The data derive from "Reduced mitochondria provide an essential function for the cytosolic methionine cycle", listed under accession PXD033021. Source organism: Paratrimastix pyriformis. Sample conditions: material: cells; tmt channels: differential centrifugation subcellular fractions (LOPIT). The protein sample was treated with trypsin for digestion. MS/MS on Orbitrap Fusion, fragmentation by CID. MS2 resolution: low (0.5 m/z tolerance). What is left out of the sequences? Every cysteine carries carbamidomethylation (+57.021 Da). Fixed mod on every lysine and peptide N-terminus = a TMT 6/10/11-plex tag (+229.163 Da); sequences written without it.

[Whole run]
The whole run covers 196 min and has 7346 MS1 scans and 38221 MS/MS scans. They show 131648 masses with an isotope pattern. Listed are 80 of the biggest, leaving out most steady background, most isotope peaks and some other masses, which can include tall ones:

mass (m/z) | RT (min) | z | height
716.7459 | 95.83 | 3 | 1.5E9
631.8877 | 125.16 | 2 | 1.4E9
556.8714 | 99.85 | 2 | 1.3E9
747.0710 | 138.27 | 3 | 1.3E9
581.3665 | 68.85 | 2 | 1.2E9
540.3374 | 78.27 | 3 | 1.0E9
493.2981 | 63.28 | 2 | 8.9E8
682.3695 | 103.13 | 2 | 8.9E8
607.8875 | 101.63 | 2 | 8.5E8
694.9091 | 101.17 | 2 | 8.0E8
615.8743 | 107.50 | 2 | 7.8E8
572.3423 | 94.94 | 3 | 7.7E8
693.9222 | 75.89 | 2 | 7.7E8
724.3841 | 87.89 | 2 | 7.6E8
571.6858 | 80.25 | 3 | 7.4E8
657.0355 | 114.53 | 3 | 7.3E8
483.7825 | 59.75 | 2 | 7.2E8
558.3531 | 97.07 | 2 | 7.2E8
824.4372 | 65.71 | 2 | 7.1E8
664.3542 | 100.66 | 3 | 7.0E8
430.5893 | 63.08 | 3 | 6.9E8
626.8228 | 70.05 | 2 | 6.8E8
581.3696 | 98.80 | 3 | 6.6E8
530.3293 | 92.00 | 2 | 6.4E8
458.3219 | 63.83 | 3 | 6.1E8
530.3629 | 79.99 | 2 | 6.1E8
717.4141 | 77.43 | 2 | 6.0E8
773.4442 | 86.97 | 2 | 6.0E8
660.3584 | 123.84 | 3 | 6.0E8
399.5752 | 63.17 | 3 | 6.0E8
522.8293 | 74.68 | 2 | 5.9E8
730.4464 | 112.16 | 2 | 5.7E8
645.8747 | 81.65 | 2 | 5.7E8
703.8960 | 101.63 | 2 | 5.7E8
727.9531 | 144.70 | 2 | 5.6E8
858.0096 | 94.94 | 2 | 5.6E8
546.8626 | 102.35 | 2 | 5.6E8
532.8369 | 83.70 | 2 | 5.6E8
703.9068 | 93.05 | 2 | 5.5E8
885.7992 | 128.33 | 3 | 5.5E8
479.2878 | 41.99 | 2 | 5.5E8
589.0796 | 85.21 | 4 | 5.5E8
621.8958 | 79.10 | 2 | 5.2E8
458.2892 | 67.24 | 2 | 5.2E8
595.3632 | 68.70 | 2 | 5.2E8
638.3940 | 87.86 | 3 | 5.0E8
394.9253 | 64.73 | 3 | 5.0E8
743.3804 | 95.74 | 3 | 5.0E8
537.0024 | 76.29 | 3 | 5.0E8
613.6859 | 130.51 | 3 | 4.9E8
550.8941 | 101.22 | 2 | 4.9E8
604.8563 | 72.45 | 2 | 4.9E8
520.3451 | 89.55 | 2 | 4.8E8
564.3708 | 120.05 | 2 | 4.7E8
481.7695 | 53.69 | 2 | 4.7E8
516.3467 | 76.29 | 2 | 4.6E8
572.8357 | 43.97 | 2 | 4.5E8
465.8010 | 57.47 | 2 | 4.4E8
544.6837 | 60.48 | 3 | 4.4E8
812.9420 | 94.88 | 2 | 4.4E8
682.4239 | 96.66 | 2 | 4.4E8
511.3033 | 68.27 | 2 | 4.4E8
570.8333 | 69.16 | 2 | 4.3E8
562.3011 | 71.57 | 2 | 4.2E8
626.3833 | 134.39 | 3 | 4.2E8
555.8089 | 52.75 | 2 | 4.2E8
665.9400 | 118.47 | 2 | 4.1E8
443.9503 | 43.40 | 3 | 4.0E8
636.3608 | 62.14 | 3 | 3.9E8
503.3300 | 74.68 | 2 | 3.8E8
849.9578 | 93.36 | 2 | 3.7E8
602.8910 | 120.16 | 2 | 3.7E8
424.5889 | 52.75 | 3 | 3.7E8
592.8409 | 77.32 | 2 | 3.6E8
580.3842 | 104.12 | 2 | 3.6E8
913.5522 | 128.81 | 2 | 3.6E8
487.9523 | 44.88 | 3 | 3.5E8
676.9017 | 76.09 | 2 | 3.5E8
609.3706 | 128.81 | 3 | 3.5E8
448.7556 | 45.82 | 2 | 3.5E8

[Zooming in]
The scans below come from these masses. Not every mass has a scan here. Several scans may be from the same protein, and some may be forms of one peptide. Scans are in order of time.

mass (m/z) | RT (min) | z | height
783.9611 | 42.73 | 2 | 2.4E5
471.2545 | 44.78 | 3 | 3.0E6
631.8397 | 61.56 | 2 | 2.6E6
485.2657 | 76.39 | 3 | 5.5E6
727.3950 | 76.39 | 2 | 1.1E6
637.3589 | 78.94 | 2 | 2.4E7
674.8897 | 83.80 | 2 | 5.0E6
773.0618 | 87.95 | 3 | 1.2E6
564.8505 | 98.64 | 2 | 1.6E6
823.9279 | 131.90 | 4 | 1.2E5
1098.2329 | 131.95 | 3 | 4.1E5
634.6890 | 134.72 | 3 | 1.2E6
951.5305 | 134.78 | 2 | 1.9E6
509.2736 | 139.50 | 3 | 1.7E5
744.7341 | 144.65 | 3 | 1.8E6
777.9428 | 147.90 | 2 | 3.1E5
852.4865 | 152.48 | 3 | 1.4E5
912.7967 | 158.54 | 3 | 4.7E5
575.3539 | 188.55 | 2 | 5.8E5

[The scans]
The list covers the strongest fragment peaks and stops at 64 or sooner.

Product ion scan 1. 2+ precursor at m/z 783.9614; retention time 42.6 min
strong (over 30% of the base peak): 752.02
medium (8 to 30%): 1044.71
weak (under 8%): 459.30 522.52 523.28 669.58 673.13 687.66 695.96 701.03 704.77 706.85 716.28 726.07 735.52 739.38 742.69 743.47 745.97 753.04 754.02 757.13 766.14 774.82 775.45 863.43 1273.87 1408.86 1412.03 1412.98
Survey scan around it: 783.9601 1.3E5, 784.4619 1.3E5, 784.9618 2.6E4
Sequence: VKENDM(+15.99)K, leaning, 65%
Peaks accounted for: 523.28 y2, 752.02 y4, 753.04 y4 isotope, 1044.71 b5

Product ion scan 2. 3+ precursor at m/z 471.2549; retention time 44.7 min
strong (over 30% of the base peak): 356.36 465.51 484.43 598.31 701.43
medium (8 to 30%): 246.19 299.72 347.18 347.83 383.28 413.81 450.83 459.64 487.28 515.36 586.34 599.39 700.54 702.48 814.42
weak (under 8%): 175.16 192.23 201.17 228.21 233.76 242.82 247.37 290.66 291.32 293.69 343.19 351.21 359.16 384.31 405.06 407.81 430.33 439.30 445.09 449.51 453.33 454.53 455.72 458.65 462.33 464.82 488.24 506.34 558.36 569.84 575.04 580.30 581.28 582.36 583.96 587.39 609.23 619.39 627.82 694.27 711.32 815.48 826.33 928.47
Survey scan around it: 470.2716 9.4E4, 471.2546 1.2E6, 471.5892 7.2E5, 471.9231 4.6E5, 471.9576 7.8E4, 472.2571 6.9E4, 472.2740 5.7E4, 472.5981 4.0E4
Sequence: EAGVDINTHAR, confident, 99%
Peaks accounted for: 175.16 y1, 228.21 y2-H2O, 246.19 y2, 299.72 y5++, 347.18 y6-H2O++, 351.21 b5++, 356.36 y6++, 359.16 b1, 383.28 y3, 384.31 y3 isotope, 407.81 b6++, 413.81 y7++, 430.33 b2, 464.82 b7++, 465.51 parent-H2O+++, 484.43 y4, 487.28 b3, 488.24 b3 isotope, 515.36 b8++, 580.30 y5-H2O, 581.28 y5-NH3, 582.36 y5-NH3 isotope, 583.96 b9++, 586.34 b4, 587.39 b4 isotope, 598.31 y5, 599.39 y5 isotope, 619.39 b10++, 701.43 b5, 702.48 b5 isotope, 711.32 y6, 814.42 b6, 815.48 b6 isotope, 826.33 y7, 928.47 b7

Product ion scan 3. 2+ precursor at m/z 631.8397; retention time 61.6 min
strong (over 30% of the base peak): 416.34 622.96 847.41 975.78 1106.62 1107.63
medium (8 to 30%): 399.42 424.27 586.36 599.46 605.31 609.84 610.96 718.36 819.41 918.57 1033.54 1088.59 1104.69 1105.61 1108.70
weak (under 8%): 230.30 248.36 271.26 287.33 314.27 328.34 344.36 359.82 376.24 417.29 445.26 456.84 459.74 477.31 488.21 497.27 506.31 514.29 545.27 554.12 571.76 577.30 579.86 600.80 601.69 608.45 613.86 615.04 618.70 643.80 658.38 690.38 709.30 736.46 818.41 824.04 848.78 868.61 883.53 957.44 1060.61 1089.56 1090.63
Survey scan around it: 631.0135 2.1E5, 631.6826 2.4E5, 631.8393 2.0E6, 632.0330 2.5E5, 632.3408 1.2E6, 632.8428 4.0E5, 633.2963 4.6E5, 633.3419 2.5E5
Sequence: GGTCLEAGIR, confident, 99%
Peaks accounted for: 271.26 y2-NH3, 287.33 b1, 344.36 b2, 416.34 y4, 445.26 b3, 545.27 y5, 577.30 a4, 605.31 b4, 622.96 parent-H2O++, 658.38 y6, 690.38 a5, 718.36 b5, 818.41 y7, 819.41 a6, 847.41 b6, 918.57 b7, 957.44 b8-H2O, 1060.61 a9, 1088.59 b9, 1089.56 b9 isotope

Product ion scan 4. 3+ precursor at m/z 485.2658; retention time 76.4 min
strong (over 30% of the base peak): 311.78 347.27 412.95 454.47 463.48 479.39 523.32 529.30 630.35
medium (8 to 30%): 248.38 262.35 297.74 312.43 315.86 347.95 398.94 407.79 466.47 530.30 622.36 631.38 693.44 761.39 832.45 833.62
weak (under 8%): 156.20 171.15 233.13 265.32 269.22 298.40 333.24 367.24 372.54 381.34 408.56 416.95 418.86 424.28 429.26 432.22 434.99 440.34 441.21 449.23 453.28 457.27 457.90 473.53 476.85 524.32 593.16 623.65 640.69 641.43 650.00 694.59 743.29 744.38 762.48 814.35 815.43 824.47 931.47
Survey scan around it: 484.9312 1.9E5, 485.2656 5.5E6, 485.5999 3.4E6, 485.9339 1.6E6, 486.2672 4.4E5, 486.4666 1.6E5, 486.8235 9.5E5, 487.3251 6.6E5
Sequence: HGVVAMTPYLH, confident, 99%
Peaks accounted for: 156.20 y1, 262.35 b3++, 269.22 y2, 311.78 b4++, 315.86 y5++, 347.27 b5++, 367.24 b1, 381.34 y6++, 407.79 y7-H2O++, 412.95 b6++, 416.95 y7++, 424.28 b2, 432.22 y3, 454.47 b7-H2O++, 457.27 y8-H2O++, 463.48 b7++, 466.47 y8++, 479.39 parent-H2O+++, 523.32 b3, 524.32 b3 isotope, 529.30 y4, 530.30 y4 isotope, 622.36 b4, 630.35 y5, 631.38 y5 isotope, 650.00 b10++, 693.44 b5, 694.59 b5 isotope, 761.39 y6, 762.48 y6 isotope, 824.47 b6, 832.45 y7, 833.62 y7 isotope, 931.47 y8

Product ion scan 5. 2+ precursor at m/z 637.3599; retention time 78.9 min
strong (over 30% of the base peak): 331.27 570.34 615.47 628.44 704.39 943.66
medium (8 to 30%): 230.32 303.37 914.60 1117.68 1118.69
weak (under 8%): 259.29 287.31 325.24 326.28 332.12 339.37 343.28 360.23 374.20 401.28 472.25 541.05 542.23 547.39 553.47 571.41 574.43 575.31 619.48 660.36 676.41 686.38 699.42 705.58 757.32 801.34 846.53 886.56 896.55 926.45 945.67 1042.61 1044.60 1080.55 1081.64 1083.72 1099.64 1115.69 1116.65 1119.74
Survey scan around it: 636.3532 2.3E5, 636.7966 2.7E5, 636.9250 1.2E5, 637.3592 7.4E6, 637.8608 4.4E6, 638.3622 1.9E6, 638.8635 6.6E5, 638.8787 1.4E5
Sequence: TPFEPIQGR, confident, 99%
Peaks accounted for: 303.37 a1, 331.27 b1, 360.23 y3, 553.47 y5-NH3, 570.34 y5, 571.41 y5 isotope, 575.31 b3, 628.44 parent-H2O++, 676.41 a4, 699.42 y6, 704.39 b4, 705.58 b4 isotope, 846.53 y7, 914.60 b6, 943.66 y8, 1042.61 b7, 1081.64 b8-H2O, 1099.64 b8

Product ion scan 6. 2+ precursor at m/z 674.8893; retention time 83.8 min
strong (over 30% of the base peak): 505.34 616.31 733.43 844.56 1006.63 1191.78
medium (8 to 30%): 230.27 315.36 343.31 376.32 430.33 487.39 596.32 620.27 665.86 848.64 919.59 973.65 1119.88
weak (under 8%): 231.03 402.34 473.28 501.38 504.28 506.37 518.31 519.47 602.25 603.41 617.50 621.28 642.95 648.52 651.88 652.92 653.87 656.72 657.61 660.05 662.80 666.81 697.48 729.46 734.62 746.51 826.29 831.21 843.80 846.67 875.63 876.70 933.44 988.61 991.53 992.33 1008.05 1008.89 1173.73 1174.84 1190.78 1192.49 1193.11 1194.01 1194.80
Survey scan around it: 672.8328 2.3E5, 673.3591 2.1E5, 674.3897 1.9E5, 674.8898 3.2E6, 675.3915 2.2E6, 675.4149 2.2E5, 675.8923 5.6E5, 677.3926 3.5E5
Sequence: LSADLDEK, confident, 99%
Peaks accounted for: 315.36 a1, 343.31 b1, 376.32 y1, 430.33 b2, 473.28 a3, 487.39 y2-H2O, 501.38 b3, 505.34 y2, 506.37 y2 isotope, 616.31 b4, 617.50 b4 isotope, 620.27 y3, 621.28 y3 isotope, 665.86 parent-H2O++, 729.46 b5, 733.43 y4, 734.62 y4 isotope, 844.56 b6, 848.64 y5, 919.59 y6, 973.65 b7, 988.61 y7-H2O, 1006.63 y7

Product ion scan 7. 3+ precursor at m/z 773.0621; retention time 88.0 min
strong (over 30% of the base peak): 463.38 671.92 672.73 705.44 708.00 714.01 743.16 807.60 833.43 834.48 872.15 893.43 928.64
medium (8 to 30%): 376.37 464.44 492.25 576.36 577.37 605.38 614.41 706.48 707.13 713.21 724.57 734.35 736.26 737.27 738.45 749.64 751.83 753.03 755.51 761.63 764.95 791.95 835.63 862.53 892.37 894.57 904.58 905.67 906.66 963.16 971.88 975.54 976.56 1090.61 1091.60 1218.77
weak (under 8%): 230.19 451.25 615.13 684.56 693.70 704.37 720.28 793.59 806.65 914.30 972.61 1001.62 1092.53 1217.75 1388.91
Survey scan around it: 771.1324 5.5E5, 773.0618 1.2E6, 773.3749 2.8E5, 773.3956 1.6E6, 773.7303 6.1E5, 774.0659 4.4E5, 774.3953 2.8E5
Sequence: FDEN(+0.98)GVPTHDAAGAELSK, fairly confident, 95%
Peaks accounted for: 376.37 y1, 463.38 y2, 464.44 y2 isotope, 492.25 b2, 576.36 y3, 605.38 b9-H2O++ or y10-H2O++, 614.41 b9++ or y10++, 671.92 b10++, 704.37 y12-H2O++, 705.44 y4, 706.48 y4 isotope, 707.13 b11++, 713.21 y12++, 736.26 b4, 743.16 b12++, 833.43 y6, 862.53 b15-H2O++, 892.37 b6, 904.58 y7, 971.88 b17++, 975.54 y8, 1090.61 y9 or b8

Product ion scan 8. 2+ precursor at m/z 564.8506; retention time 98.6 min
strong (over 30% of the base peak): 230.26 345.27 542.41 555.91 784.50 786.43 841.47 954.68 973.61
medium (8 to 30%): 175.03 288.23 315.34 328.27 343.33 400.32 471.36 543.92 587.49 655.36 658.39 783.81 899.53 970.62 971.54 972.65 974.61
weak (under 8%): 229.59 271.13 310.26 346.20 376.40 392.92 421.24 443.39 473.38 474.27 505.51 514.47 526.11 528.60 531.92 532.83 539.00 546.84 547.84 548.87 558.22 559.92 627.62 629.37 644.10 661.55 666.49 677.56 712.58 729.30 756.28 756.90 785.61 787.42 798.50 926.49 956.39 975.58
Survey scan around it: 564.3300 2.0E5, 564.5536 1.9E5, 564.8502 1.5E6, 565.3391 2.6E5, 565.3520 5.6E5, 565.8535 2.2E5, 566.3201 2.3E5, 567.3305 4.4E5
Sequence: LGAALEGLR, confident, 99%
Peaks accounted for: 175.03 y1, 271.13 y2-NH3, 288.23 y2, 315.34 a1, 328.27 y3-NH3, 343.33 b1, 345.27 y3, 400.32 b2, 443.39 a3, 471.36 b3, 474.27 y4, 542.41 b4, 555.91 parent-H2O++, 587.49 y5, 655.36 b5, 658.39 y6, 784.50 b6, 785.61 b6 isotope, 786.43 y8, 787.42 y8 isotope, 841.47 b7, 954.68 b8

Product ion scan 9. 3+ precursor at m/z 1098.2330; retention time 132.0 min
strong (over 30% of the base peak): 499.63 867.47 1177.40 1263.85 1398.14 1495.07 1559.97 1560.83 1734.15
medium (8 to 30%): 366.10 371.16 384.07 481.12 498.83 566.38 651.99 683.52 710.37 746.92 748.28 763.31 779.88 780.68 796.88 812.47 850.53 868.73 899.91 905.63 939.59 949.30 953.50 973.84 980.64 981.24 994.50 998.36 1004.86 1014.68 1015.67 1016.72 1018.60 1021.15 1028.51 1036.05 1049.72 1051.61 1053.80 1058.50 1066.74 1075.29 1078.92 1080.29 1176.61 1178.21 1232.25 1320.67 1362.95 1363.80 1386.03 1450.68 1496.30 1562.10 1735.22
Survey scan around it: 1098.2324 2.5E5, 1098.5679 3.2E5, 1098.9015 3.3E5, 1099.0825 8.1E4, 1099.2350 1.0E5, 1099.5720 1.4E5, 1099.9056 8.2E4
Sequence: TDMWSPASASGPAAPAAPAGATATIELAQPVR, fairly confident, 90%
Peaks accounted for: 499.63 y4, 683.52 y6, 748.28 y15++, 812.47 y7, 850.53 b5, 867.47 y18++, 939.59 b18-H2O++, 1015.67 y22++, 1018.60 b7, 1176.61 b9, 1232.25 b25-H2O++, 1263.85 b10, 1320.67 b11, 1398.14 b28++ or y14, 1495.07 y15, 1559.97 b14 or b31++, 1734.15 y18, 1735.22 y18 isotope

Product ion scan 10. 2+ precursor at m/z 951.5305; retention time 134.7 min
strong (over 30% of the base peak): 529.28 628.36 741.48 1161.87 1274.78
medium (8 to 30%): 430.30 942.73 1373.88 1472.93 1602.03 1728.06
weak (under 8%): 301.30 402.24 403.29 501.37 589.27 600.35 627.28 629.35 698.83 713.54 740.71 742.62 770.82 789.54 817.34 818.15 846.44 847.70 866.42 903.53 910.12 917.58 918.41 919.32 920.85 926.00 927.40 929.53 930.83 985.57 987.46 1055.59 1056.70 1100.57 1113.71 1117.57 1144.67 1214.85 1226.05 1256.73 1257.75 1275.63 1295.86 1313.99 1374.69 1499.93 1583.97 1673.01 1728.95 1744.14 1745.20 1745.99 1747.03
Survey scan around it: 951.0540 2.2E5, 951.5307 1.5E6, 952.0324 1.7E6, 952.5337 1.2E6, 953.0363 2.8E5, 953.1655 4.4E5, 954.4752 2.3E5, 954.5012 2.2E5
Sequence: AEVVLPFQTVGELDR, confident, 99%
Peaks accounted for: 301.30 b1, 403.29 y3, 430.30 b2, 501.37 a3, 529.28 b3, 589.27 y5, 628.36 b4, 629.35 b4 isotope, 713.54 a5, 741.48 b5, 742.62 b5 isotope, 789.54 y7, 917.58 y8, 942.73 parent-H2O++, 985.57 b7, 1113.71 b8, 1144.67 y10-NH3, 1161.87 y10, 1214.85 b9, 1256.73 y11-H2O, 1274.78 y11, 1275.63 y11 isotope, 1295.86 b10-H2O, 1313.99 b10, 1373.88 y12, 1374.69 y12 isotope, 1472.93 y13, 1499.93 b12, 1583.97 y14-H2O, 1602.03 y14, 1728.06 b14, 1728.95 b14 isotope

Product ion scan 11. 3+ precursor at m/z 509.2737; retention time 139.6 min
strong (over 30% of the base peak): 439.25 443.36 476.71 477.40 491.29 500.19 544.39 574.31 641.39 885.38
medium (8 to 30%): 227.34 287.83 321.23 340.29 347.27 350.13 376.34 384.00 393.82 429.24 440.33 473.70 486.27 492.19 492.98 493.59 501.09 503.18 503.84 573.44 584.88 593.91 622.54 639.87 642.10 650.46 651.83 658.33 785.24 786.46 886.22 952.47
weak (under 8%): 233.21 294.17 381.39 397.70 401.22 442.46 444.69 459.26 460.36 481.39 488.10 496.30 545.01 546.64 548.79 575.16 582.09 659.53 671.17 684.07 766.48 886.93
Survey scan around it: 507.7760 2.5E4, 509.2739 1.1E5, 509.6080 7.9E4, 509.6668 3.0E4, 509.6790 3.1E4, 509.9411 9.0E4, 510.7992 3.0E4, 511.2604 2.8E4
Sequence: NVMPDVMAVLAH, confident, 99%
Peaks accounted for: 321.23 y6++, 340.29 y3, 439.25 y4, 440.33 y4 isotope, 443.36 b6++ or b2, 476.71 y9++, 544.39 b8++, 574.31 b3, 575.16 b3 isotope, 584.88 b9-H2O++, 593.91 b9++, 641.39 y6, 650.46 b10++, 786.46 b5, 885.38 b6, 886.22 b6 isotope, 952.47 y9

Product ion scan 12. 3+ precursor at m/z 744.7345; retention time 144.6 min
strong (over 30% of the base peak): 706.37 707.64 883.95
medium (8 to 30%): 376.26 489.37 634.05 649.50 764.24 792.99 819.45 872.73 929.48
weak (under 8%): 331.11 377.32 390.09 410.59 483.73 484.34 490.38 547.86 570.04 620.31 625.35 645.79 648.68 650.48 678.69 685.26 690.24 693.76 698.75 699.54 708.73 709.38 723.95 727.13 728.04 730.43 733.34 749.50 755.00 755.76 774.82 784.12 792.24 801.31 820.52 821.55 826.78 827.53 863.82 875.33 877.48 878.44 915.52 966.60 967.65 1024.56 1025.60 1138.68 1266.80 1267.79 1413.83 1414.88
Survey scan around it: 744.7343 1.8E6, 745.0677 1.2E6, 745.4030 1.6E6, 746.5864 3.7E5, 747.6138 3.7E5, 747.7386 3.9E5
Sequence: LNYEQFNQFLGCIK, confident, 99%
Peaks accounted for: 376.26 y1, 377.32 y1 isotope, 489.37 y2, 490.38 y2 isotope, 547.86 y7++, 570.04 b7++, 634.05 b8++, 649.50 y3, 650.48 y3 isotope, 706.37 y4, 707.64 b9++, 755.00 b10-H2O++, 764.24 b10++, 819.45 y5, 820.52 y5 isotope, 872.73 b12++, 877.48 b5, 878.44 b5 isotope, 966.60 y6, 967.65 y6 isotope, 1024.56 b6, 1025.60 b6 isotope, 1138.68 b7, 1413.83 b9

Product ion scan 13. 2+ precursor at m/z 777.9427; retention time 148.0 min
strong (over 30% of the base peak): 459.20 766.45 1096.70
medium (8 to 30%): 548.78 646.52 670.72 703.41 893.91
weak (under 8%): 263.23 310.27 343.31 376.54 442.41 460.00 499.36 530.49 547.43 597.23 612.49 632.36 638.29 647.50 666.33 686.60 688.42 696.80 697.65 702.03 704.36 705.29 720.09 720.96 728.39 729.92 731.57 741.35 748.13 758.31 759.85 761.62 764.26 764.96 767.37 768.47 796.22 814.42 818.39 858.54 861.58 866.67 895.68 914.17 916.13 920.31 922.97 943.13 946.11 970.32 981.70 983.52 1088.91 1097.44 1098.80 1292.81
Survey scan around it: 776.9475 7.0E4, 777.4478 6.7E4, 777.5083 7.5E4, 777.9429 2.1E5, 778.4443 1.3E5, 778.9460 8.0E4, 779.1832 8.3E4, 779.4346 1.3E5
Sequence: TAPLEQNIPVLM, confident, 99%
Peaks accounted for: 263.23 y2, 459.20 y4, 499.36 b3, 612.49 b4, 686.60 y6, 814.42 y7, 983.52 b7, 1096.70 b8, 1292.81 b10

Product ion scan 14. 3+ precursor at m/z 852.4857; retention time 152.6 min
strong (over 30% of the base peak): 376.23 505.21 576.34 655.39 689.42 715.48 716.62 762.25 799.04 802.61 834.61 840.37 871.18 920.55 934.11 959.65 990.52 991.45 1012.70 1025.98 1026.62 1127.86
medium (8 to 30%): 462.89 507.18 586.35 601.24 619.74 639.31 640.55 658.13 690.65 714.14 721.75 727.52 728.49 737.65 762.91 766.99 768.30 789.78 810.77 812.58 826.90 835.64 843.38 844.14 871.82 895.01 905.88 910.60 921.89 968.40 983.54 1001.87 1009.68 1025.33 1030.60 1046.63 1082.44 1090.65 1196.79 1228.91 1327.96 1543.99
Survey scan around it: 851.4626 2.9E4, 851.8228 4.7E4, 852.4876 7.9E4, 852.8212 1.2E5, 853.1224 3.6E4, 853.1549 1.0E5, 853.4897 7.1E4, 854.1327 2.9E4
Sequence: SAPLM(+15.99)VDPGTLTDPLLIAEK, confident, 99%
Peaks accounted for: 376.23 y1, 505.21 y2, 507.18 y7++, 576.34 y3, 655.39 b11-H2O++, 689.42 y4, 727.52 b5-H2O, 799.04 y13++, 802.61 y5, 905.88 y15++, 934.11 b16++, 959.65 b7, 990.52 b17++, 1012.70 y7, 1025.98 b18++, 1090.65 b19++, 1127.86 y8, 1228.91 y9, 1543.99 b13

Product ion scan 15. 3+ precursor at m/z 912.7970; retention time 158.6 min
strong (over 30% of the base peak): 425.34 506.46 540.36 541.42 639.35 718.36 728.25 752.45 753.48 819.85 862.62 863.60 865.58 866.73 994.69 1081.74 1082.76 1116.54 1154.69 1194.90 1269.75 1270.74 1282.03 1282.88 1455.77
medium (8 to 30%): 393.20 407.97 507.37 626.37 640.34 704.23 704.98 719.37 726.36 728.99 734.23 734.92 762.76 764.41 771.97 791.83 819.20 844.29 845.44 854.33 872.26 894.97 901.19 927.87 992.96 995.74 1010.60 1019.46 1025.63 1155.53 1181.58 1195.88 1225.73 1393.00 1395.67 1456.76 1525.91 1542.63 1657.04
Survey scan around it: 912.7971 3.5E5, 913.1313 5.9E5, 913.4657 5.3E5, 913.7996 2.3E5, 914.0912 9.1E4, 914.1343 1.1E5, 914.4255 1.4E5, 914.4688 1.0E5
Sequence: YLPDGSYEDWSLSELIVDHLR, confident, 99%
Peaks accounted for: 393.20 b1 or y10-H2O+++, 425.34 y3, 506.46 b2, 507.37 b2 isotope, 540.36 y4, 639.35 y5, 640.34 y5 isotope, 718.36 b4, 719.37 b4 isotope, 728.25 b10++, 752.45 y6, 753.48 y6 isotope, 771.97 b11++, 791.83 y13++, 862.62 b6, 863.60 b6 isotope, 865.58 y7, 866.73 y7 isotope, 872.26 b13++, 992.96 b15++, 994.69 y8, 995.74 y8 isotope, 1025.63 b7, 1081.74 y9, 1082.76 y9 isotope, 1154.69 b8, 1155.53 b8 isotope, 1194.90 y10, 1195.88 y10 isotope, 1269.75 b9, 1270.74 b9 isotope, 1282.03 b20++, 1455.77 b10, 1456.76 b10 isotope, 1542.63 b11

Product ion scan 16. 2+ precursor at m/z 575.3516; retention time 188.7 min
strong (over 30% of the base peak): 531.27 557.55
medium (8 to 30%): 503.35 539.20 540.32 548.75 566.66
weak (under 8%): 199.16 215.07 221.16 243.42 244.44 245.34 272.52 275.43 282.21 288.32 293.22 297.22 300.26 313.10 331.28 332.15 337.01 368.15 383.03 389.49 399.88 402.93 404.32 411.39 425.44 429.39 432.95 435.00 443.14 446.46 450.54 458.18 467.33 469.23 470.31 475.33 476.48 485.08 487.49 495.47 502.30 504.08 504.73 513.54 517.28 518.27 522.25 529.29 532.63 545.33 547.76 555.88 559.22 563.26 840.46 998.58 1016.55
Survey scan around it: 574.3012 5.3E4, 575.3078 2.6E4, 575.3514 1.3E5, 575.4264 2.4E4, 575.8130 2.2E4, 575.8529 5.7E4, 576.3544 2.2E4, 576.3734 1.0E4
Sequence: unknown

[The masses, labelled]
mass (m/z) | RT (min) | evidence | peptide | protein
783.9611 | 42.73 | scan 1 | VKENDM(+15.99)K (uncertain) | Large subunit ribosomal protein L21e (A0ABQ8ULE5), if the peptide is right
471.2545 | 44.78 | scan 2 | EAGVDINTHAR | cysteine--tRNA ligase (A0ABQ8UL42)
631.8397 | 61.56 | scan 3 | GGTCLEAGIR | Cell surface protein (A0ABQ8UHX6)
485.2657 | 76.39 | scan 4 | HGVVAMTPYLH | Large subunit ribosomal protein L21e (A0ABQ8ULE5)
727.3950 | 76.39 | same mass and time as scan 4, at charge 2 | HGVVAMTPYLH | Large subunit ribosomal protein L21e (A0ABQ8ULE5)
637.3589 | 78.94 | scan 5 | TPFEPIQGR | cysteine--tRNA ligase (A0ABQ8UL42)
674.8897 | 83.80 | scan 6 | LSADLDEK | At4g15545-like C-terminal domain-containing protein (A0ABQ8URG9)
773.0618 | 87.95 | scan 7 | FDEN(+0.98)GVPTHDAAGAELSK | cysteine--tRNA ligase (A0ABQ8UL42)
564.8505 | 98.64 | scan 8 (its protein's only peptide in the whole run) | LGAALEGLR | TAR RNA loop binding protein (A0ABQ8UJA2) (rests on one peptide)
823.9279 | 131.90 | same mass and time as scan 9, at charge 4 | TDMWSPASASGPAAPAAPAGATATIELAQPVR | cysteine--tRNA ligase (A0ABQ8UL42)
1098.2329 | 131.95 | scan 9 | TDMWSPASASGPAAPAAPAGATATIELAQPVR | cysteine--tRNA ligase (A0ABQ8UL42)
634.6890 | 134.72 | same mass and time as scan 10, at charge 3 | AEVVLPFQTVGELDR | Cell surface protein (A0ABQ8UHX6)
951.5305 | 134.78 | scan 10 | AEVVLPFQTVGELDR | Cell surface protein (A0ABQ8UHX6)
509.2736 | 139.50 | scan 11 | NVMPDVMAVLAH | GPI
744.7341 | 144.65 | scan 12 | LNYEQFNQFLGCIK | At4g15545-like C-terminal domain-containing protein (A0ABQ8URG9)
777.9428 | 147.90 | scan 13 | TAPLEQNIPVLM | GPI
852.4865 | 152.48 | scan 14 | SAPLM(+15.99)VDPGTLTDPLLIAEK | DNA-directed RNA polymerase I (A0ABQ8UVP7)
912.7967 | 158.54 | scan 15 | YLPDGSYEDWSLSELIVDHLR | DNA-directed RNA polymerase I (A0ABQ8UVP7)
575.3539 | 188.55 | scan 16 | not assigned | -

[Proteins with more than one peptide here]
- Scans 2, 5, 7 and 9: 4 peptides of cysteine--tRNA ligase (PAPYR_3991, A0ABQ8UL42). These scans cover residues 33-41, 101-111, 379-410 and 617-634 of its 671 residues.
- Scans 3 and 10: 2 peptides of Cell surface protein (PAPYR_6974, A0ABQ8UHX6). These scans cover residues 179-193 and 207-216 of its 857 residues.
- Scans 6 and 12: 2 peptides of At4g15545-like C-terminal domain-containing protein (PAPYR_2769, A0ABQ8URG9). These scans cover residues 52-59 and 280-293 of its 340 residues.
- Scans 11 and 13: 2 peptides of Glucose-6-phosphate isomerase (GPI, A0SNW8). These scans cover residues 109-120 and 300-311 of its 548 residues.
- Scans 14 and 15: 2 peptides of DNA-directed RNA polymerase I (PAPYR_427, A0ABQ8UVP7). These scans cover residues 93-112 and 126-146 of its 146 residues.